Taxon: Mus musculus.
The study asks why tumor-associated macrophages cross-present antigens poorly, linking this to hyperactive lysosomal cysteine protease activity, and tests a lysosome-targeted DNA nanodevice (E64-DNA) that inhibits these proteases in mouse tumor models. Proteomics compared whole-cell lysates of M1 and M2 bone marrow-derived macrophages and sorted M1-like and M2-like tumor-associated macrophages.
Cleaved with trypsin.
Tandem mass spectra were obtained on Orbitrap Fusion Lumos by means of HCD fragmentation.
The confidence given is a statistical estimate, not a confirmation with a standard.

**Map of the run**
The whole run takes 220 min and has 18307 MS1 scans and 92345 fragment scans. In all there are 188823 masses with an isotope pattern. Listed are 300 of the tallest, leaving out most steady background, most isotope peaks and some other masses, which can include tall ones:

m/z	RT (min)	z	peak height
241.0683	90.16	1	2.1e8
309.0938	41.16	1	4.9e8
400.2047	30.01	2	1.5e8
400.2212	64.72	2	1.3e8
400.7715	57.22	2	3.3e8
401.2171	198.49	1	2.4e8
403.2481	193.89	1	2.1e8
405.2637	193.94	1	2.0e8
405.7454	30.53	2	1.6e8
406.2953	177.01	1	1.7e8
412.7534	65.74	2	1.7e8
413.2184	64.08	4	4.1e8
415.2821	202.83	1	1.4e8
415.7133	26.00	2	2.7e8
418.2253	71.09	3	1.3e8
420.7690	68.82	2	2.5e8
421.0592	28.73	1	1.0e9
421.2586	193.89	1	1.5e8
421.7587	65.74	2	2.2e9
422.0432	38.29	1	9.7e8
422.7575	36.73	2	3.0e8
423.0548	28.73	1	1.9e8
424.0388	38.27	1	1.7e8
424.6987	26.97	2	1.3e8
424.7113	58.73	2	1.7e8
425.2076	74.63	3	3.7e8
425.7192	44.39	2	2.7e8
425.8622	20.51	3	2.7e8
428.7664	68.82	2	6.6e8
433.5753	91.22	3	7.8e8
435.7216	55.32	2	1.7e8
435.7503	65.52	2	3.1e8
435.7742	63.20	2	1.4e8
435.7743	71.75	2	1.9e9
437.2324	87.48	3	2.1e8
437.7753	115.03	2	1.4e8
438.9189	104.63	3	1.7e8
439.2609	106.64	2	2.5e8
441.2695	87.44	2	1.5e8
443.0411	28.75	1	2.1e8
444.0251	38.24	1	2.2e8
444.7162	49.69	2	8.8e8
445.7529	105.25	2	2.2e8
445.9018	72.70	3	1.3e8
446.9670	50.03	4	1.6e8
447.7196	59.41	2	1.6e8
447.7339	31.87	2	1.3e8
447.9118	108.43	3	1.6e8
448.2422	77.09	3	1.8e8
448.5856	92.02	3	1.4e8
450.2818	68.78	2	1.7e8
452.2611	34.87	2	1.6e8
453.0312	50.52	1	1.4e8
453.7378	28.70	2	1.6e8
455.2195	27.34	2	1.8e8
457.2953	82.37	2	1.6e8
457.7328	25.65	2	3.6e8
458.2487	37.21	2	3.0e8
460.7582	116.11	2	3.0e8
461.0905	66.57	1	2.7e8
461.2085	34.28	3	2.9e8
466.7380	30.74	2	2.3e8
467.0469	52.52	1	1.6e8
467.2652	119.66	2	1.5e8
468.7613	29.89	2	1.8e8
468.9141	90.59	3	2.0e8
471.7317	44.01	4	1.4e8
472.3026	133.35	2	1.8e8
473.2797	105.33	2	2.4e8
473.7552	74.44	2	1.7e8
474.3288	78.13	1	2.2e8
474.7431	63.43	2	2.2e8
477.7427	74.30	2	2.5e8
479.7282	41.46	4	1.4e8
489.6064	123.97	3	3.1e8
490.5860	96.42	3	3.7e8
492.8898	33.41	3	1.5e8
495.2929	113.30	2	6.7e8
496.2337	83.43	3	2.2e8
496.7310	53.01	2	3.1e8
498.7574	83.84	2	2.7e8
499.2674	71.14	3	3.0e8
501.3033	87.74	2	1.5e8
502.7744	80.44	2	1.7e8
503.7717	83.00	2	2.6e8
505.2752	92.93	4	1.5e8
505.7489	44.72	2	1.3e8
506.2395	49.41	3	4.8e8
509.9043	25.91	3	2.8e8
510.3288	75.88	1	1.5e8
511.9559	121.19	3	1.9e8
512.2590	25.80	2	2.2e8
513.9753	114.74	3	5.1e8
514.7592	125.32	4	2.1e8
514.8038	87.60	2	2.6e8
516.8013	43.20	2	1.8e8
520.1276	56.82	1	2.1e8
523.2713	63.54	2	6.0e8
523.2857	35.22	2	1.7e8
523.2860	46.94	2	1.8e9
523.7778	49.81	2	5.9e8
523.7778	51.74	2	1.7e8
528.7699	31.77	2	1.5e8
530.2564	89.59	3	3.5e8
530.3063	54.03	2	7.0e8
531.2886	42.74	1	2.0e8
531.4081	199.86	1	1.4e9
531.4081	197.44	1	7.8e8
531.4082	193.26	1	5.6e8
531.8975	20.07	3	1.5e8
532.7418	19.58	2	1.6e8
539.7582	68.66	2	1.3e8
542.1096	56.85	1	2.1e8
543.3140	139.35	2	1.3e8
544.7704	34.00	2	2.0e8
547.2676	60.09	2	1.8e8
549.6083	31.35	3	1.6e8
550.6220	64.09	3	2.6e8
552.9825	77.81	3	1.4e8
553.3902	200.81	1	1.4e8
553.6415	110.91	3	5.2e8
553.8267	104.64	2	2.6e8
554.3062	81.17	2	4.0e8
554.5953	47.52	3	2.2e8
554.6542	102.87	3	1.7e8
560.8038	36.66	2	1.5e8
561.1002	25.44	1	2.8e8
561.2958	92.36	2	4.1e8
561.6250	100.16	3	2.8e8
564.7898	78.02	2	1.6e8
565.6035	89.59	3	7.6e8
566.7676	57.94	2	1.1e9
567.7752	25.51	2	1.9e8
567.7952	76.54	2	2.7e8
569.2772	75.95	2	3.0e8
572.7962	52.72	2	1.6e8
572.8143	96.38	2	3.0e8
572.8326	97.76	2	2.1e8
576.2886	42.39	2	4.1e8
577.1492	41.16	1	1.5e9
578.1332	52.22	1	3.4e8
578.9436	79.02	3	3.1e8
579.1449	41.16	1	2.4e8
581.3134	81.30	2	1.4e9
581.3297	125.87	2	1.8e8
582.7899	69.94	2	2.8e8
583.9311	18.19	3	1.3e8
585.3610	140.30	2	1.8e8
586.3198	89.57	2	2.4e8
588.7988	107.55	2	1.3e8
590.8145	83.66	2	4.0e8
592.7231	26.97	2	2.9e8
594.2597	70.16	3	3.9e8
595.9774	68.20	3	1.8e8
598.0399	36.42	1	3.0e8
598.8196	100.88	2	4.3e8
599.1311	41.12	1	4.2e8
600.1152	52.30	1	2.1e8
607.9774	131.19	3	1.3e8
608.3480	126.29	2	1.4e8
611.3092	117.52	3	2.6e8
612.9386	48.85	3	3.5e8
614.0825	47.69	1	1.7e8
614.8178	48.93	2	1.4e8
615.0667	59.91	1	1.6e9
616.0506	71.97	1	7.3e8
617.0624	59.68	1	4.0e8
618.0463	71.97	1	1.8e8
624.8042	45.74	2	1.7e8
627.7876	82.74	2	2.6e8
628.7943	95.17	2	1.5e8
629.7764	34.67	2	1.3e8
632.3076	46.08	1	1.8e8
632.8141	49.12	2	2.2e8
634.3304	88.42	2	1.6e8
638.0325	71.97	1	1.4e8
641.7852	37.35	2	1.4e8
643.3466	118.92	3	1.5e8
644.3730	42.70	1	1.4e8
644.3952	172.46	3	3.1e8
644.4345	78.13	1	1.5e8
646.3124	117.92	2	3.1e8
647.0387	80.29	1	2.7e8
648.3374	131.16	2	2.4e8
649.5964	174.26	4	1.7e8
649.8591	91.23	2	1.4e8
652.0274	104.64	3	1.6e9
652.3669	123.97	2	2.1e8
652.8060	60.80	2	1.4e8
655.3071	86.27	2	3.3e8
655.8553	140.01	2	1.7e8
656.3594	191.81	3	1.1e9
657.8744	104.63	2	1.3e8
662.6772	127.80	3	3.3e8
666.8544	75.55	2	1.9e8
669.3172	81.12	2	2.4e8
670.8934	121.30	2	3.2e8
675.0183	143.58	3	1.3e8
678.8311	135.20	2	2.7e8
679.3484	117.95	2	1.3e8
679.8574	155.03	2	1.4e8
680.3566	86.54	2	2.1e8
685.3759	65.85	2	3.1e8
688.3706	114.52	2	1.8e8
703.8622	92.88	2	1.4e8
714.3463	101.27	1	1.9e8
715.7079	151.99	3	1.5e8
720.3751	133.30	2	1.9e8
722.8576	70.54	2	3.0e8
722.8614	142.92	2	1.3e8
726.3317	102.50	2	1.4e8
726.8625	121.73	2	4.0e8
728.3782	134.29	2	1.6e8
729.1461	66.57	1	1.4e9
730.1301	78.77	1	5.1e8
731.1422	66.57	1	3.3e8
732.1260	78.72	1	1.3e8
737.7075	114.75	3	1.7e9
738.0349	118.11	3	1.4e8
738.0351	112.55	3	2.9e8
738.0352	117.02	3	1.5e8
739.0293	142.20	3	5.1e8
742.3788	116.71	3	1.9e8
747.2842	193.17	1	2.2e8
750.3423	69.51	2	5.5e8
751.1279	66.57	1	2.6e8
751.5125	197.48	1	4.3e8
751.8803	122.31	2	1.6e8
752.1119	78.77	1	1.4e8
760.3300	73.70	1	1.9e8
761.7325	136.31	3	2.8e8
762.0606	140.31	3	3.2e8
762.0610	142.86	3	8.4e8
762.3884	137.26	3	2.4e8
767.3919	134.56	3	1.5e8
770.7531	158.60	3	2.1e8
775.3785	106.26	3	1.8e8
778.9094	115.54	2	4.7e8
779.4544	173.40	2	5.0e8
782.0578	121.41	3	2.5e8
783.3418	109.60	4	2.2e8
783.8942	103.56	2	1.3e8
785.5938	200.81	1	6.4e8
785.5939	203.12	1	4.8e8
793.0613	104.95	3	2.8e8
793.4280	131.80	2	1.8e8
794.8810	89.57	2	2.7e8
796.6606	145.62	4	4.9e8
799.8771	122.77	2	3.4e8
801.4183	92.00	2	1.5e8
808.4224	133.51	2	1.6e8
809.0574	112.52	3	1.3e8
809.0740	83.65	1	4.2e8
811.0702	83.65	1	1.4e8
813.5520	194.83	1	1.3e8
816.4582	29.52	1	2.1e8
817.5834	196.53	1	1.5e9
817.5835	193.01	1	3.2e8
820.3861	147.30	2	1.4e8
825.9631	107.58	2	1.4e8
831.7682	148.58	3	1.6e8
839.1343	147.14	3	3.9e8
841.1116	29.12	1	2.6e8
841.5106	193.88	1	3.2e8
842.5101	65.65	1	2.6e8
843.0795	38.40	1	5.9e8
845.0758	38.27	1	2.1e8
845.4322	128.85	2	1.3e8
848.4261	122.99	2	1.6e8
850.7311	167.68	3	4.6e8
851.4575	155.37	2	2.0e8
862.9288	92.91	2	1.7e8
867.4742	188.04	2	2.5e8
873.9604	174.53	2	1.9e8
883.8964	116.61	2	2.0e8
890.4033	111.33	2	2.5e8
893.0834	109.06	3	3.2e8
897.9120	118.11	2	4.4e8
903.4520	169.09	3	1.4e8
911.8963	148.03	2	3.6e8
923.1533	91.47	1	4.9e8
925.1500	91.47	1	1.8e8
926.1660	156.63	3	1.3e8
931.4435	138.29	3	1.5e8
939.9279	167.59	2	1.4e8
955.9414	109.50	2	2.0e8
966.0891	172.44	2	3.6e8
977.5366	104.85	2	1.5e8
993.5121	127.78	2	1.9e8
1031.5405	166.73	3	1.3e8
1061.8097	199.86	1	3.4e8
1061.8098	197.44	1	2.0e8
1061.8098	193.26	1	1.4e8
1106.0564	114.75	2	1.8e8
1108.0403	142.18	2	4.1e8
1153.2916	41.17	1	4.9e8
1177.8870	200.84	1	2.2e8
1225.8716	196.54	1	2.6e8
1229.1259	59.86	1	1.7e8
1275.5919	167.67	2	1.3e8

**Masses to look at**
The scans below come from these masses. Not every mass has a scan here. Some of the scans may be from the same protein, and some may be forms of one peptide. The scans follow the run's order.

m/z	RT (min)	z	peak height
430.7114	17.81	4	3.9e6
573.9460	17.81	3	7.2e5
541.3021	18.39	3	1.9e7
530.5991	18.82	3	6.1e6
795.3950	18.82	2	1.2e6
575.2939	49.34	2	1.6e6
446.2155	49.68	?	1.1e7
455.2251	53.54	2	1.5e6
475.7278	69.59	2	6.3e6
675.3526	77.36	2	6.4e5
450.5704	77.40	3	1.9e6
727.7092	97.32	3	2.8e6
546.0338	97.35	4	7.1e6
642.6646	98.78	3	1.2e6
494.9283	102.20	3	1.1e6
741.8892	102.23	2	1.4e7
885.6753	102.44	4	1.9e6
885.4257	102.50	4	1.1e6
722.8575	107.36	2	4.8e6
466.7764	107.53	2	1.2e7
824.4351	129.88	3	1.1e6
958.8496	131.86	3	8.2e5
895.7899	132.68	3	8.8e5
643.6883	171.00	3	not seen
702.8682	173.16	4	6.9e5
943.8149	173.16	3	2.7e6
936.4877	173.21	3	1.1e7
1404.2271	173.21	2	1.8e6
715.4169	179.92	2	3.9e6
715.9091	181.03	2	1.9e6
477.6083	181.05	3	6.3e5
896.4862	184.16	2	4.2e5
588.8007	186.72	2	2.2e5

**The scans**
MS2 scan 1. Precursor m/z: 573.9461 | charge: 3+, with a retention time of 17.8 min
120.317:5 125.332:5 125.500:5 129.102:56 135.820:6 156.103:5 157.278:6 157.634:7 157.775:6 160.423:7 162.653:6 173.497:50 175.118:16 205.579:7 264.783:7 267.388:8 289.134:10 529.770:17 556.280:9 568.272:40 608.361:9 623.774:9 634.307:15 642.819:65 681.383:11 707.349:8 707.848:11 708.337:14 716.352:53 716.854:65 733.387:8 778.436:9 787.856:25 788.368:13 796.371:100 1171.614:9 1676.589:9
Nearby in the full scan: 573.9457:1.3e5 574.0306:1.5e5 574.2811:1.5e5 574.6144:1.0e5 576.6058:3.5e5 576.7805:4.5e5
Assigned peaks: 175.118 [y1]; 733.387 [y6]; 529.770 [y9++]; 642.819 [y11++]; 716.352 [y12++]; 796.371 [y13++]; 289.134 [b2]; 634.307 [y11-NH3++]; 707.349 [y12-H2O++]; 707.848 [y12-NH3++]; 787.856 [y13-NH3++]; 568.272 [prec-NH3+++]; 716.854 [y12++ isotope]
Call: KC[Carbamidomethyl]FPESHTTEATRR
Probability: 90%

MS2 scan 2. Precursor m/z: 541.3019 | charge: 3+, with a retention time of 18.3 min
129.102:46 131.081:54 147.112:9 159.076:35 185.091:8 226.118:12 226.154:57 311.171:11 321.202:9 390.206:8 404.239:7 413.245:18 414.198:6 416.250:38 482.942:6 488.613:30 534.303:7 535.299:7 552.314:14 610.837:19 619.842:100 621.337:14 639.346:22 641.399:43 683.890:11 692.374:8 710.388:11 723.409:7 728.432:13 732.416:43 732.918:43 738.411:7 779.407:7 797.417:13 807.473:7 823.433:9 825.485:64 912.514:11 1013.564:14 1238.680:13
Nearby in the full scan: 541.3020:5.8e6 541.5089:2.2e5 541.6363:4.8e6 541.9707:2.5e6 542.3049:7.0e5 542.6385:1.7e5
Assigned peaks: nothing assigned
Call: no peptide assigned

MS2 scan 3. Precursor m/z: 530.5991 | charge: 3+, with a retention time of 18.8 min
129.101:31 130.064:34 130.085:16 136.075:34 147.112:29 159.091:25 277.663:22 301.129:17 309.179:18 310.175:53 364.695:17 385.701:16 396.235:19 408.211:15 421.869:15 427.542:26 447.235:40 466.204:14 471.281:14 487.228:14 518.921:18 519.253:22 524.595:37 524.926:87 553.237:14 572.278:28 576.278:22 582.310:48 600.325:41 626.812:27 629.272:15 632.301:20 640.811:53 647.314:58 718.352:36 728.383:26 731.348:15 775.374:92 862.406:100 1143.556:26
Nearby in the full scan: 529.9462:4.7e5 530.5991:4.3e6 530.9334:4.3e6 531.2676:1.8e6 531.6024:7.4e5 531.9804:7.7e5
Assigned peaks: 147.112 [y1]; 310.175 [y2]; 447.235 [y3]; 576.278 [y4]; 647.314 [y5]; 718.352 [y6]; 775.374 [y7]; 862.406 [y8]; 471.281 [b3]; 600.325 [b4]; 728.383 [b5]; 364.695 [b5++]; 408.211 [b6++]; 1143.556 [b10]; 572.278 [b10++]; 640.811 [b11++]; 129.101 [y1-H2O]; 130.085 [y1-NH3]; 582.310 [b4-H2O]; 632.301 [b11-NH3++]; 524.595 [prec-H2O+++]; 524.926 [prec-NH3+++]; 301.129 [internal HY]; 136.075 [imm(Y)]; 159.091 [imm(W)]
Call: RKWEQSGAAEHYK
Probability: 99%

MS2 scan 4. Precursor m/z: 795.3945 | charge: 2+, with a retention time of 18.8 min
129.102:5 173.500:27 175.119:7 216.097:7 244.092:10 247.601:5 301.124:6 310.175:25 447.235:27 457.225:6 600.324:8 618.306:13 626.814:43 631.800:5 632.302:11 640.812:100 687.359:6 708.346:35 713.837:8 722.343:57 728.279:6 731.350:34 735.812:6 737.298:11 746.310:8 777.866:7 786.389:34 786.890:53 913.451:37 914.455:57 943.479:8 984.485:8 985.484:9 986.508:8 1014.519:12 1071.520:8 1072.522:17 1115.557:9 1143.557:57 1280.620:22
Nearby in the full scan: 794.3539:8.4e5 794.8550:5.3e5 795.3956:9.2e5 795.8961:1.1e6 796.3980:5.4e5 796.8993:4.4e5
The same neutral mass as scan 3, at another charge and at about the same time. The peaks in common include scan 3's b4, b10, b11++, y2 and y3.
Assigned peaks: 310.175 [y2]; 447.235 [y3]; 600.324 [b4]; 943.479 [b8]; 1014.519 [b9]; 1143.557 [b10]; 1280.620 [b11]; 640.812 [b11++]; 722.343 [b12++]; 129.102 [y1-H2O]; 708.346 [y12-H2O++]; 631.800 [b11-H2O++]; 632.302 [b11-NH3++]; 713.837 [b12-NH3++]; 1115.557 [a10]; 786.389 [prec-H2O++]; 786.890 [prec-NH3++]; 216.097 [internal QS]
Call: RKWEQSGAAEHYK
Probability: 98%
Probable co-eluting peptide: NEGSESAPEGQAQQR/2 at m/z 794.35, with 175.119 [y1]; 244.092 [b2]; 687.359 [y6]; 913.451 [y8]; 984.485 [y9]; 1071.520 [y10]

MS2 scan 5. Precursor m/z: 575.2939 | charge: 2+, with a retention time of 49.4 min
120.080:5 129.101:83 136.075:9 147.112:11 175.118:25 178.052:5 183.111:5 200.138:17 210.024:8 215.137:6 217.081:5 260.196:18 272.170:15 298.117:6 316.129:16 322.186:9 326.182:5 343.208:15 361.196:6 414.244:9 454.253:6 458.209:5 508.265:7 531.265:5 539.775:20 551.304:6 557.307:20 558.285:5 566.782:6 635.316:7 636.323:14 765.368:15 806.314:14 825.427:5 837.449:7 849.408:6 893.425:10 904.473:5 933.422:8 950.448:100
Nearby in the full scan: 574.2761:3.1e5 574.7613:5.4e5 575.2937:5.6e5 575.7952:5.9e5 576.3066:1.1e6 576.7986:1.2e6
Assigned peaks: 175.118 [y1]; 322.186 [y2]; 508.265 [y3]; 636.323 [y4]; 765.368 [y5]; 893.425 [y6]; 950.448 [y7]; 539.775 [y8++]; 200.138 [b2]; 933.422 [y7-NH3]; 531.265 [y8-NH3++]; 183.111 [b2-NH3]; 566.782 [prec-NH3++]; 120.080 [imm(F)]
Call: AKGQEQWFR
Probability: 99%

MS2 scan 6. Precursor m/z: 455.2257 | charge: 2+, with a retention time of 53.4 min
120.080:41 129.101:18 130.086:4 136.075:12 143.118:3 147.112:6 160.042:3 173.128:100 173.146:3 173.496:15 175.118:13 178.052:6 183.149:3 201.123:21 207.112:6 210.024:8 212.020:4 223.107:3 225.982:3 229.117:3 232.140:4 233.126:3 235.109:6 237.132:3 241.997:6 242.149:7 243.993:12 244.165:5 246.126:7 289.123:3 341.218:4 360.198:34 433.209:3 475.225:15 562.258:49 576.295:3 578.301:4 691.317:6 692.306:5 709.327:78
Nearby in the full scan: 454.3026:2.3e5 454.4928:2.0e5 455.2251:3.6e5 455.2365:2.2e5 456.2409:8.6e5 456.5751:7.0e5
Assigned peaks: 175.118 [y1]; 232.140 [y2]; 360.198 [y3]; 475.225 [y4]; 562.258 [y5]; 709.327 [y6]; 201.123 [b2]; 691.317 [y6-H2O]; 173.128 [a2]; 207.112 [internal FS-CO]; 235.109 [internal FS]; 120.080 [imm(F)]
Call: SLFSDQGR
Probability: 99%

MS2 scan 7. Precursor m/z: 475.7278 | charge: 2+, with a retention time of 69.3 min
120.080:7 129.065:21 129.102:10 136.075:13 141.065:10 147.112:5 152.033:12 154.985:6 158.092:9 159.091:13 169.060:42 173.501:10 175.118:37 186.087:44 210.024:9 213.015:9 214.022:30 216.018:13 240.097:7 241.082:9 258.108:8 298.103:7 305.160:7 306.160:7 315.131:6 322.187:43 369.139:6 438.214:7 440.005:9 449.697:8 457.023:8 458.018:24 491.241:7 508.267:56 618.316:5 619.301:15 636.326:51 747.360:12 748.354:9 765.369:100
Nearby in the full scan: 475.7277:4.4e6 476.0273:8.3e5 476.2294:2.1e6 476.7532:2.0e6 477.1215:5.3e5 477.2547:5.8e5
Compared with scan 5, the neutral mass is about 199.13 Da lighter. Recurring here: scan 5's y1, y2, y3, y4 and y5.
Assigned peaks: 175.118 [y1]; 322.187 [y2]; 508.267 [y3]; 636.326 [y4]; 765.369 [y5]; 186.087 [b2]; 315.131 [b3]; 305.160 [y2-NH3]; 491.241 [y3-NH3]; 618.316 [y4-H2O]; 619.301 [y4-NH3]; 747.360 [y5-H2O]; 438.214 [y6-H2O++]; 169.060 [b2-NH3]; 298.103 [b3-NH3]; 158.092 [a2]; 240.097 [internal QE-H2O]; 258.108 [internal QE]; 120.080 [imm(F)]; 159.091 [imm(W)]
Call: GQEQWFR
Probability: 99%

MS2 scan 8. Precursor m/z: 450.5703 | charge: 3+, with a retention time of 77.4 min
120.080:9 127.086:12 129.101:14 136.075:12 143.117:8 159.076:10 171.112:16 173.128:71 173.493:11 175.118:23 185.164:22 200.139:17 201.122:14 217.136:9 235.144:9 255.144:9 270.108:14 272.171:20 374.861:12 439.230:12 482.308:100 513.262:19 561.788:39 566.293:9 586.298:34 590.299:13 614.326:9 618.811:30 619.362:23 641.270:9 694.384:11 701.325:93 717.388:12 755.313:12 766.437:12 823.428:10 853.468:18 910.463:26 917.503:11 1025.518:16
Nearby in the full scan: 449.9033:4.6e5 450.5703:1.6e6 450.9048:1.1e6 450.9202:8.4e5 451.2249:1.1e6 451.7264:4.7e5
Assigned peaks: 175.118 [y1]; 272.171 [y2]; 482.308 [y4]; 619.362 [y5]; 766.437 [y6]; 853.468 [y7]; 1025.518 [y9]; 513.262 [y9++]; 561.788 [y10++]; 374.861 [y10+++]; 590.299 [y11++]; 618.811 [y12++]; 171.112 [b2]; 255.144 [y2-NH3]; 143.117 [a2]; 200.139 [a3]; 270.108 [internal PGD]; 641.270 [internal PGDSFH]; 120.080 [imm(F)]
Call: LGGPGDSFHPLPR
Probability: 99%

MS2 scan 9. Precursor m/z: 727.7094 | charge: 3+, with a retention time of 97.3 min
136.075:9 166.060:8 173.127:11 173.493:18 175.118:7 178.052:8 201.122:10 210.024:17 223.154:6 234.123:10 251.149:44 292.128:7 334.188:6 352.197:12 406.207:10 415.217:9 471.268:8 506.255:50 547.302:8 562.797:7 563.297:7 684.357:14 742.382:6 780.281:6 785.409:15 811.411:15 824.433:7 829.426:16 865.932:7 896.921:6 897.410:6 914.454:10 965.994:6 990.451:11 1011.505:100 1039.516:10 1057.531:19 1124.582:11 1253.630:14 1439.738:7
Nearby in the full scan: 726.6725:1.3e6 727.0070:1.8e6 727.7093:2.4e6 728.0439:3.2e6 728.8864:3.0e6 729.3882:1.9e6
Assigned peaks: 175.118 [y1]; 547.302 [y4]; 684.357 [y5]; 785.409 [y6]; 914.454 [y7]; 1011.505 [y8]; 506.255 [y8++]; 1124.582 [y9]; 562.797 [y9++]; 1253.630 [y10]; 1439.738 [y12]; 865.932 [y14++]; 965.994 [y16++]; 251.149 [b2]; 352.197 [b3]; 742.382 [b6]; 829.426 [b7]; 415.217 [b7++]; 1057.531 [b9]; 897.410 [y7-NH3]; 334.188 [b3-H2O]; 811.411 [b7-H2O]; 406.207 [b7-H2O++]; 1039.516 [b9-H2O]; 223.154 [a2]; 173.127 [internal TV-CO]; 201.122 [internal TV]; 292.128 [internal YQ]; 136.075 [imm(Y)]; 563.297 [y9++ isotope]
Call: LHTVYQSVELPETHQMLR
Probability: 99%

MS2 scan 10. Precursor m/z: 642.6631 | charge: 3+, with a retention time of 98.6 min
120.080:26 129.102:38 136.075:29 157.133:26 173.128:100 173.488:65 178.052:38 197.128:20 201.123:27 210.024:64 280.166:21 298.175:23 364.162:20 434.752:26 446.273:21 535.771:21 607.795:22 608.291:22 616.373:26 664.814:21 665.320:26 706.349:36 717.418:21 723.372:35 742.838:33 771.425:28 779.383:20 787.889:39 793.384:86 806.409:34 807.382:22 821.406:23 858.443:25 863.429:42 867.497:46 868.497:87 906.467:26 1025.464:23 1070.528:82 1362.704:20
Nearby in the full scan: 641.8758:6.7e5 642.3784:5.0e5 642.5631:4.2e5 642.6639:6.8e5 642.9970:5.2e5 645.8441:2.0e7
Assigned peaks: 446.273 [y4]; 616.373 [y6]; 717.418 [y7]; 1362.704 [y13]; 863.429 [y16++]; 201.123 [b2]; 298.175 [b3]; 280.166 [b3-H2O]; 173.128 [a2]; 364.162 [internal PEH]; 120.080 [imm(F)]
Call: SLPEHPAFQSDTGISALR
Probability: 90%

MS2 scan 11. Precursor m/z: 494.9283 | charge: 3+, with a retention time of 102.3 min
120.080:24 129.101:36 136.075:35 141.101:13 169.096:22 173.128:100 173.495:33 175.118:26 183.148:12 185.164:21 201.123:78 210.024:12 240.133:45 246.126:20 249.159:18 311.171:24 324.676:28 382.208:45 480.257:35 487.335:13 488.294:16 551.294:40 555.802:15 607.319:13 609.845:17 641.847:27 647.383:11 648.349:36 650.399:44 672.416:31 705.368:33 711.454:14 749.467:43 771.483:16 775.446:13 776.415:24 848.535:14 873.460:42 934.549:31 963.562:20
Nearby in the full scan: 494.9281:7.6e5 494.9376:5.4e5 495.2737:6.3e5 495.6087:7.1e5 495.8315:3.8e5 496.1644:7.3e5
Assigned peaks: 175.118 [y1]; 480.257 [y4]; 551.294 [y5]; 648.349 [y6]; 324.676 [y6++]; 705.368 [y7]; 776.415 [y8]; 873.460 [y9]; 201.123 [a2]; 240.133 [internal PAA]; 311.171 [internal PAAA]; 382.208 [internal PAAAA]; 120.080 [imm(F)]
Call: DLPAAAAPAGPASFAR
Probability: 90%
Probable co-eluting peptide: TVTAM[Oxidation]DVVYALKR/3 at m/z 494.94, with 487.335 [y4]; 650.399 [y5]; 749.467 [y6]; 848.535 [y7]; 963.562 [y8]

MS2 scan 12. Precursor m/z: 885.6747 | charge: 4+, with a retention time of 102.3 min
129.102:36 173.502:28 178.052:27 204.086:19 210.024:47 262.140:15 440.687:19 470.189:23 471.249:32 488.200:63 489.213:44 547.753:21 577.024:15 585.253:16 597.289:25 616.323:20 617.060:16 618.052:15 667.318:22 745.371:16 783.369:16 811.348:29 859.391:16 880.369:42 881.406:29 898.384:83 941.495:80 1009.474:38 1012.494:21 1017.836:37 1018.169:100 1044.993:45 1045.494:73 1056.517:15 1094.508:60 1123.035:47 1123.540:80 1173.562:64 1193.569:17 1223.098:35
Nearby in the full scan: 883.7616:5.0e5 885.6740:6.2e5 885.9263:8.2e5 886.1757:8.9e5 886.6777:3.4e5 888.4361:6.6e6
Assigned peaks: 262.140 [y2]; 616.323 [y5]; 745.371 [y6]; 941.495 [y8]; 471.249 [y8++]; 1009.474 [y17++]; 1044.993 [y18++]; 1123.035 [y20++]; 1173.562 [y21++]; 1223.098 [y22++]; 1017.836 [y28+++]; 129.102 [y1-H2O]; 881.406 [prec-NH3++++]; 1018.169 [y28+++ isotope]; 1045.494 [y18++ isotope]; 1123.540 [y20++ isotope]
Call: SDK[Carbamyl]DPPESPVVTGVASTLKDENC[Carbamidomethyl]EPVEKPEDK
Probability: 30%

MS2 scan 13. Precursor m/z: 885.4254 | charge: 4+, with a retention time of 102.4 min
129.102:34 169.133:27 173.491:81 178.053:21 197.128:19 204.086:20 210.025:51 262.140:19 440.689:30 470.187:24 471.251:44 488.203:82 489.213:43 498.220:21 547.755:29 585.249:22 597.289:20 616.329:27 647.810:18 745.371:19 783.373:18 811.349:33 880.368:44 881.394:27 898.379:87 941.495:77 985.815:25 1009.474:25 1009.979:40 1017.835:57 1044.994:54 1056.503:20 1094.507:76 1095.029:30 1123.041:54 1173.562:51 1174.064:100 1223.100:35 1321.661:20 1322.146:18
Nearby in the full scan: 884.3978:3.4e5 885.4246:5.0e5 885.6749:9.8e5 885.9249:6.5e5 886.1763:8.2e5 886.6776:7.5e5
Assigned peaks: 262.140 [y2]; 616.329 [y5]; 745.371 [y6]; 941.495 [y8]; 471.251 [y8++]; 1009.474 [y17++]; 1044.994 [y18++]; 1123.041 [y20++]; 1173.562 [y21++]; 1223.100 [y22++]; 488.203 [b4]; 585.249 [b5]; 811.349 [b7]; 898.379 [b8]; 498.220 [b9++]; 1094.507 [b10]; 547.755 [b10++]; 597.289 [b11++]; 647.810 [b12++]; 129.102 [y1-H2O]; 470.187 [b4-H2O]; 880.368 [b8-H2O]; 440.689 [b8-H2O++]; 489.213 [b9-H2O++]; 169.133 [internal PV-CO]; 197.128 [internal PV]; 1009.979 [y17++ isotope]; 1174.064 [y21++ isotope]
Call: [Acetyl]-SDKDPPESPVVTGVASTLKDENC[Carbamidomethyl]EPVEKPEDK
Probability: 90%

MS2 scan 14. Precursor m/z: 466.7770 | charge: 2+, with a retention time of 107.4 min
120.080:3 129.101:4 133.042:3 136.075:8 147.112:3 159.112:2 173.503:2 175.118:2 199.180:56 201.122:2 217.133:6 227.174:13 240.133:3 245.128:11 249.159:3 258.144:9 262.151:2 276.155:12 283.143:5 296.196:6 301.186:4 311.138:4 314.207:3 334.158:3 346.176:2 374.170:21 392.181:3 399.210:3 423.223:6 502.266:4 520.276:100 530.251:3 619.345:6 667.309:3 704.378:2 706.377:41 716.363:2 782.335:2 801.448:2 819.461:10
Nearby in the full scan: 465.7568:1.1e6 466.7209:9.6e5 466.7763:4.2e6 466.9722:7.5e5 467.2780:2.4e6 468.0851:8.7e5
Assigned peaks: 147.112 [y1]; 276.155 [y2]; 423.223 [y3]; 520.276 [y4]; 619.345 [y5]; 706.377 [y6]; 819.461 [y7]; 227.174 [b2]; 314.207 [b3]; 129.101 [y1-H2O]; 258.144 [y2-H2O]; 502.266 [y4-H2O]; 801.448 [y7-H2O]; 296.196 [b3-H2O]; 199.180 [a2]; 201.122 [internal LS]; 217.133 [internal PF-CO]; 245.128 [internal PF]; 374.170 [internal PFE]; 120.080 [imm(F)]
Call: LLSVPFEK
Probability: 99%

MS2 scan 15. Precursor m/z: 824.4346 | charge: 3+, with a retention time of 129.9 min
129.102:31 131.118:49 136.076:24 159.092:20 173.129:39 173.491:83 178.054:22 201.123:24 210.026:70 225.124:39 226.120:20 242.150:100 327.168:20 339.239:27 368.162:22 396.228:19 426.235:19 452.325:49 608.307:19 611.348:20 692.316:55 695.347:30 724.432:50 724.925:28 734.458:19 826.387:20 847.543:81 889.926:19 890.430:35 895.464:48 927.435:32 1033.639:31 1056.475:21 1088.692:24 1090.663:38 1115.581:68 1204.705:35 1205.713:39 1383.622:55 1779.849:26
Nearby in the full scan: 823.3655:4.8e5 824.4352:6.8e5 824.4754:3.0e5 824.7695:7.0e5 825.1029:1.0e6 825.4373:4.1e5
Assigned peaks: 608.307 [y5]; 695.347 [y6]; 826.387 [y7]; 927.435 [y8]; 1056.475 [y9]; 1383.622 [y12]; 692.316 [y12++]; 889.926 [y16++]; 1115.581 [y20++]; 242.150 [b2]; 1088.692 [b10]; 129.102 [y1-H2O]; 225.124 [b2-NH3]; 339.239 [internal PLK]; 396.228 [internal LPQG]; 452.325 [internal PLKL]; 890.430 [y16++ isotope]
Call: IQPLKLPQGLPTEETMSSTC[Carbamidomethyl]LK
Probability: 90%

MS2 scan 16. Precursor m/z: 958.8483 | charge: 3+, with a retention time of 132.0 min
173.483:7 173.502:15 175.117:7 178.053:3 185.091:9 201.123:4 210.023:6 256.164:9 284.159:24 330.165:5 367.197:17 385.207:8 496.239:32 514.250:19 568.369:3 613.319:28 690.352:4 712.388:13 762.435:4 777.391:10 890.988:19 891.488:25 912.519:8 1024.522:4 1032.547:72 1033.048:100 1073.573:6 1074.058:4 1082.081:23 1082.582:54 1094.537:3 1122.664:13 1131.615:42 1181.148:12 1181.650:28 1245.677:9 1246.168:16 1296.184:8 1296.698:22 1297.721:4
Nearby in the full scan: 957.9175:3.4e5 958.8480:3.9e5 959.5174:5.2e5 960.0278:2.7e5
Assigned peaks: 175.117 [y1]; 762.435 [y14++]; 890.988 [y17++]; 1032.547 [y20++]; 1082.081 [y21++]; 1131.615 [y22++]; 1181.148 [y23++]; 1245.677 [y24++]; 1296.184 [y25++]; 185.091 [b2]; 284.159 [b3]; 385.207 [b4]; 514.250 [b5]; 613.319 [b6]; 712.388 [b7]; 1181.650 [y11-H2O]; 1073.573 [y21-NH3++]; 367.197 [b4-H2O]; 496.239 [b5-H2O]; 256.164 [a3]; 201.123 [internal VT]; 330.165 [internal VTE]; 891.488 [y17++ isotope]; 1033.048 [y20++ isotope]; 1082.582 [y21++ isotope]
Call: [Acetyl]-AAVTEVVVPADGAEARPLAAEELAAQKR
Probability: 90%

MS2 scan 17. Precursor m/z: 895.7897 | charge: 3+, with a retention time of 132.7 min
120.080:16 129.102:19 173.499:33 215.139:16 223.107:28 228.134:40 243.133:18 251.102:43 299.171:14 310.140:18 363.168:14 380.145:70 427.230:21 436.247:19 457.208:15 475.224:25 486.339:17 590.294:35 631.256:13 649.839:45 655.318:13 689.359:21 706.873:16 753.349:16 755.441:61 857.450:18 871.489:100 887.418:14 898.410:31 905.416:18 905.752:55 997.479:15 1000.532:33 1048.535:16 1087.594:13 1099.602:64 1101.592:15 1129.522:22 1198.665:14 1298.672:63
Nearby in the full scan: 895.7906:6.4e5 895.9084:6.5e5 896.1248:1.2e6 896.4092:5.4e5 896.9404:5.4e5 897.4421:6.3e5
Assigned peaks: 871.489 [y8]; 436.247 [y8++]; 1000.532 [y9]; 1099.602 [y10]; 1198.665 [y11]; 1048.535 [y19++]; 228.134 [b2]; 299.171 [b3]; 427.230 [b4]; 590.294 [b5]; 857.450 [b8]; 129.102 [y1-H2O]; 363.168 [internal AQY]; 655.318 [internal PGIC[Carbamidomethyl]IN]
Call: VQAQYPGIC[Carbamidomethyl]INNEVVEPSAEQIVK
Probability: 90%

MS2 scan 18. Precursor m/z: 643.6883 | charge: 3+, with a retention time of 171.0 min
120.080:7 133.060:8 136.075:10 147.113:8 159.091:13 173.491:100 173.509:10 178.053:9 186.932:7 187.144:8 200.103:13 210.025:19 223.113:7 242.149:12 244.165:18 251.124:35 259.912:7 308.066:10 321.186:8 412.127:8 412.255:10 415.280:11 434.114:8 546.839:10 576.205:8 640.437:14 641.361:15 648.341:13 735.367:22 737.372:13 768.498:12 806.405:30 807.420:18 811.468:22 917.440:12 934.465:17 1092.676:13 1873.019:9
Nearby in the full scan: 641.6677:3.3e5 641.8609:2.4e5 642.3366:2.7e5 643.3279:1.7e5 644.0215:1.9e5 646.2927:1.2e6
Assigned peaks: 147.113 [y1]; 648.341 [y6]; 735.367 [y7]; 806.405 [y8]; 934.465 [y9]; 641.361 [b7]; 811.468 [b9]; 917.440 [y9-NH3]; 242.149 [internal GIA]
Call: IGIASQALGIAQASLDCAVK
Probability: 90%

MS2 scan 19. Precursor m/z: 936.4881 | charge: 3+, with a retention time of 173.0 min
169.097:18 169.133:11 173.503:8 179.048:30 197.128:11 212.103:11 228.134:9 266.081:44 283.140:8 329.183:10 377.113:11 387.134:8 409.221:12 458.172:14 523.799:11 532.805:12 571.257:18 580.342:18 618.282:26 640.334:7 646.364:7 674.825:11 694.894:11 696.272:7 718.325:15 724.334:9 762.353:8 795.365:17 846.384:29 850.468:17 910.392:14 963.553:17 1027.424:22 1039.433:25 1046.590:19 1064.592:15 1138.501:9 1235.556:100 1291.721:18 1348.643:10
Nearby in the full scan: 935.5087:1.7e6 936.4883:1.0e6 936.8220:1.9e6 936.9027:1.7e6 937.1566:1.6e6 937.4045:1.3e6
Assigned peaks: 409.221 [y3]; 724.334 [y6]; 795.365 [y7]; 910.392 [y8]; 1039.433 [y9]; 1138.501 [y10]; 1235.556 [y11]; 618.282 [y11++]; 1348.643 [y12]; 674.825 [y12++]; 850.468 [b8]; 963.553 [b9]; 1064.592 [b10]; 1291.721 [b12]; 1046.590 [b10-H2O]; 169.097 [internal PA]; 169.133 [internal PV-CO]; 197.128 [internal PV]; 212.103 [internal NP]; 228.134 [internal QV]; 283.140 [internal NPA]; 329.183 [internal TIN]; 640.334 [internal PDSQVL]
Call: LPIPDSQVLTINPALPVEDAAEDYAR
Probability: 90%

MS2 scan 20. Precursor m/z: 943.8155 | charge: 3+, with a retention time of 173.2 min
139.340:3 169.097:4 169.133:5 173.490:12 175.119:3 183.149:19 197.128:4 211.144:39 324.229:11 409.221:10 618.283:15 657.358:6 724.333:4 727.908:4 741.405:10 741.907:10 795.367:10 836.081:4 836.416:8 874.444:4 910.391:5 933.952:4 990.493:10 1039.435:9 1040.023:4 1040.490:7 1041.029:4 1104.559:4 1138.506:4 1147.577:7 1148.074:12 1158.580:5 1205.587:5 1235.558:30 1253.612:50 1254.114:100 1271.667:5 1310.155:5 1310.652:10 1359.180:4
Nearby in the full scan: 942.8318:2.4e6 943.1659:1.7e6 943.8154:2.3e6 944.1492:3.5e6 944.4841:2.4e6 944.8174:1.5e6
Assigned peaks: nothing assigned
Call: unknown

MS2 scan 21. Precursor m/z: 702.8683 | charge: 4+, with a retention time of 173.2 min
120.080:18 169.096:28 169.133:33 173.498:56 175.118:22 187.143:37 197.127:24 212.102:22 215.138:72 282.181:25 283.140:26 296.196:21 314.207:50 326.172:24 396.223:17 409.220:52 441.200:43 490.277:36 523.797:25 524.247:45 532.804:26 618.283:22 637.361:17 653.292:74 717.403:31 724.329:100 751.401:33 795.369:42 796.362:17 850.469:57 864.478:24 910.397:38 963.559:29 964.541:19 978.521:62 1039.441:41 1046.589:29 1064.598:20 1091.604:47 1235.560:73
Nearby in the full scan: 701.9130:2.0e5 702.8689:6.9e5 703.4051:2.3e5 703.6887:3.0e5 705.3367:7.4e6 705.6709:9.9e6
Assigned peaks: 175.118 [y1]; 409.220 [y3]; 524.247 [y4]; 653.292 [y5]; 724.329 [y6]; 795.369 [y7]; 910.397 [y8]; 1039.441 [y9]; 1235.560 [y11]; 618.283 [y11++]; 751.401 [b7]; 850.469 [b8]; 963.559 [b9]; 1064.598 [b10]; 1046.589 [b10-H2O]; 169.096 [internal PA]; 169.133 [internal PV-CO]; 187.143 [internal LT-CO]; 197.127 [internal PV]; 212.102 [internal NP]; 215.138 [internal LT]; 282.181 [internal PAL]; 283.140 [internal NPA]; 296.196 [internal VLT-H2O]; 314.207 [internal VLT]; 326.172 [internal IPD]; 396.223 [internal INPA]; 441.200 [internal PVED]
Call: LPIPDSQVLTINPALPVEDAAEDYAR isolated at M+1
Probability: 99%

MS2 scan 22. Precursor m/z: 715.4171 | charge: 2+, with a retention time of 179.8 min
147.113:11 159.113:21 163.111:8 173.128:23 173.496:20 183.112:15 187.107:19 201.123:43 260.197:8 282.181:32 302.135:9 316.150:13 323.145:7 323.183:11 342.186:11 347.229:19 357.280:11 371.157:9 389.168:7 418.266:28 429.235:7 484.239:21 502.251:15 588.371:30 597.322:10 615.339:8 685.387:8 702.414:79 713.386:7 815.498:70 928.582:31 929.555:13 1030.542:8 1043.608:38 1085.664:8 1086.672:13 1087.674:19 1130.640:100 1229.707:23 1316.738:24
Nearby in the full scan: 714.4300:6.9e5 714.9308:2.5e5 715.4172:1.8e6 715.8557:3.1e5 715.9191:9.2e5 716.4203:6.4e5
Assigned peaks: 147.113 [y1]; 260.197 [y2]; 347.229 [y3]; 418.266 [y4]; 588.371 [y6]; 702.414 [y7]; 815.498 [y8]; 928.582 [y9]; 1043.608 [y10]; 1130.640 [y11]; 1229.707 [y12]; 1316.738 [y13]; 201.123 [b2]; 502.251 [b5]; 615.339 [b6]; 685.387 [y7-NH3]; 183.112 [b2-H2O]; 282.181 [b3-H2O]; 484.239 [b5-H2O]; 597.322 [b6-H2O]; 173.128 [a2]; 159.113 [internal SV-CO]; 187.107 [internal SV]; 302.135 [internal VSD]; 316.150 [internal SDL]; 389.168 [internal SVSD]; 429.235 [internal SDLI]
Call: ISVSDLINGIASLK
Probability: 99%

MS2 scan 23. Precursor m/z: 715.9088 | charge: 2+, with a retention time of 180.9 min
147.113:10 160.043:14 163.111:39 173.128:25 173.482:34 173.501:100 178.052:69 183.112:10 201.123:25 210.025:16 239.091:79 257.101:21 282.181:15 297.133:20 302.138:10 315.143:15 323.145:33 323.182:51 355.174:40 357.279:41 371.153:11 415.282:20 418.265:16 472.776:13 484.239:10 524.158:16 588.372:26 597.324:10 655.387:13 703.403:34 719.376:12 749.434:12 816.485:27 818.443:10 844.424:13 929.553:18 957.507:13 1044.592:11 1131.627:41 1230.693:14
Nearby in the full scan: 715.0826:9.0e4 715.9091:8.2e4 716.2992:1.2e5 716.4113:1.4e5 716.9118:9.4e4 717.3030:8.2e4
Compared with scan 22, the neutral mass is about 0.98 Da heavier. Shared peaks include that scan's b2, y1, y4 and y6. Moved by the same mass: that scan's y7 to 703.403, y8 to 816.485, y10 to 1044.592, y11 to 1131.627, y12 to 1230.693.
Assigned peaks: 147.113 [y1]; 418.265 [y4]; 588.372 [y6]; 703.403 [y7]; 816.485 [y8]; 1044.592 [y10]; 1131.627 [y11]; 1230.693 [y12]; 201.123 [b2]; 183.112 [b2-H2O]; 282.181 [b3-H2O]; 484.239 [b5-H2O]; 597.324 [b6-H2O]; 173.128 [a2]
Call: ISVSDLIN[Deamidated]GIASLK
Probability: 99%

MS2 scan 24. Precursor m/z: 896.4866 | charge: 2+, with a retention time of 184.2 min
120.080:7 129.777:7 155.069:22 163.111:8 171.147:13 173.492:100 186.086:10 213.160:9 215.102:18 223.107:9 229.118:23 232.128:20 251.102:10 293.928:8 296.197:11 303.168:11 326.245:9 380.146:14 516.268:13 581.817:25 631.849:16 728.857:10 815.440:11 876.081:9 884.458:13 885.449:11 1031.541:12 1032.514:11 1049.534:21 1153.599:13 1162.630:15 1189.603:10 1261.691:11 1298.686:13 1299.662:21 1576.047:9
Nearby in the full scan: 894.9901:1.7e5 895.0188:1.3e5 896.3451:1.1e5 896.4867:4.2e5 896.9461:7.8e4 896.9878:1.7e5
Assigned peaks: 232.128 [y2]; 303.168 [y3]; 213.160 [b2]; 815.440 [b7]; 1049.534 [b9]; 1162.630 [b10]; 1261.691 [b11]; 215.102 [y2-NH3]; 884.458 [b8-H2O]; 885.449 [b8-NH3]; 1031.541 [b9-H2O]; 1032.514 [b9-NH3]; 120.080 [imm(F)]
Call: VLFNNNLSFIVVEANV
Probability: 90%

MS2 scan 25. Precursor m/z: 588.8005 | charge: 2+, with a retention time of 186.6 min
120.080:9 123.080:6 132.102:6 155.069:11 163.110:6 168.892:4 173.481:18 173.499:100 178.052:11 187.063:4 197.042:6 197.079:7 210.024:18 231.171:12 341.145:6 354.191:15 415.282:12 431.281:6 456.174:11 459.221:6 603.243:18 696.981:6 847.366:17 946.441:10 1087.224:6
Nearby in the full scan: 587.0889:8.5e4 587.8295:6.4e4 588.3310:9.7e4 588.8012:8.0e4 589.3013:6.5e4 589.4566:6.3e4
Assigned peaks: 132.102 [y1]; 231.171 [y2]; 946.441 [b9]
Call: TPQSQAVSM[Oxidation]VL
Probability: 60%

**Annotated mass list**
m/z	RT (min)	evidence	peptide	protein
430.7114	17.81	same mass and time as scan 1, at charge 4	KC[Carbamidomethyl]FPESHTTEATRR	Blmh
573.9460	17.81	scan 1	KC[Carbamidomethyl]FPESHTTEATRR	Blmh
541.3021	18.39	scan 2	no label	-
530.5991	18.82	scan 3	RKWEQSGAAEHYK	H2-D1
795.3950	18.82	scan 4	RKWEQSGAAEHYK	H2-D1
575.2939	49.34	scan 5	AKGQEQWFR	H2-D1 (or a close relative)
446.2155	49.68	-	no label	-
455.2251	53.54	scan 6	SLFSDQGR	Hnmt
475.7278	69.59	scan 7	GQEQWFR	H2-D1 (or a close relative)
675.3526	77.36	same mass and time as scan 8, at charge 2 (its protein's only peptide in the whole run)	LGGPGDSFHPLPR	Idua (rests on one peptide)
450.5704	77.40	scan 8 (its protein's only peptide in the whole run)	LGGPGDSFHPLPR	Idua (rests on one peptide)
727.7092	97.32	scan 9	LHTVYQSVELPETHQMLR	Acads
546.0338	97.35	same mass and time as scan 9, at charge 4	LHTVYQSVELPETHQMLR	Acads
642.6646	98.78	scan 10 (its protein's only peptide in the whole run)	SLPEHPAFQSDTGISALR	Tbc1d8b (rests on one peptide)
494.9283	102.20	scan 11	DLPAAAAPAGPASFAR	Pgls
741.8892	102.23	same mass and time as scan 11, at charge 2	DLPAAAAPAGPASFAR	Pgls
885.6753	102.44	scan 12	SDK[Carbamyl]DPPESPVVTGVASTLKDENC[Carbamidomethyl]EPVEKPEDK (only a guess)	Fam114a2 (or a close relative), if the peptide is right
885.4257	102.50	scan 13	[Acetyl]-SDKDPPESPVVTGVASTLKDENC[Carbamidomethyl]EPVEKPEDK	Fam114a2 (or a close relative)
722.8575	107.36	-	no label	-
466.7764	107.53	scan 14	LLSVPFEK	Pgls
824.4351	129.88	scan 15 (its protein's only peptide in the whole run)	IQPLKLPQGLPTEETMSSTC[Carbamidomethyl]LK	Mrpl30 (rests on one peptide)
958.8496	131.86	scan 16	[Acetyl]-AAVTEVVVPADGAEARPLAAEELAAQKR	Syf2
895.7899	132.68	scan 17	VQAQYPGIC[Carbamidomethyl]INNEVVEPSAEQIVK	Hnmt
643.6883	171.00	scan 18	IGIASQALGIAQASLDCAVK	Acads
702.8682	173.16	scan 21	LPIPDSQVLTINPALPVEDAAEDYAR isolated at M+1	Pgls
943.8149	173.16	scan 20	no label	-
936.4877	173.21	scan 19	LPIPDSQVLTINPALPVEDAAEDYAR	Pgls
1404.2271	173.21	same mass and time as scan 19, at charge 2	LPIPDSQVLTINPALPVEDAAEDYAR	Pgls
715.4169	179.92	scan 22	ISVSDLINGIASLK	Cd47 (or a close relative)
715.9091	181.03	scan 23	ISVSDLIN[Deamidated]GIASLK	Cd47 (or a close relative)
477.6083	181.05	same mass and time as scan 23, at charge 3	ISVSDLIN[Deamidated]GIASLK	Cd47 (or a close relative)
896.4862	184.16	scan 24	VLFNNNLSFIVVEANV	Hnmt
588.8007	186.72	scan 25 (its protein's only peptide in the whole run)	TPQSQAVSM[Oxidation]VL (uncertain)	Klhl7, if the peptide is right (rests on one peptide)

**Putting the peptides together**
- Scans 3, 4, 5 and 7: 3 peptides of H-2 class I histocompatibility antigen, D-B alpha chain (H2-D1, P01899). These scans cover residues 91-99 and 169-181 of its 362 residues. 2 of the peptides could also come from a close relative.
- Scans 6, 17 and 24: 3 peptides of Histamine N-methyltransferase (Hnmt, Q91VF2). These scans cover residues 7-14, 74-97 and 280-295 of its 295 residues.
- Scans 9 and 18: 2 peptides of Short-chain specific acyl-CoA dehydrogenase, mitochondrial (Acads, Q07417). These scans cover residues 25-42 and 273-292 of its 412 residues.
- Scans 11, 14, 19 and 21: 3 peptides of 6-phosphogluconolactonase (Pgls, Q9CQ60). These scans cover residues 57-72, 103-128 and 246-253 of its 257 residues.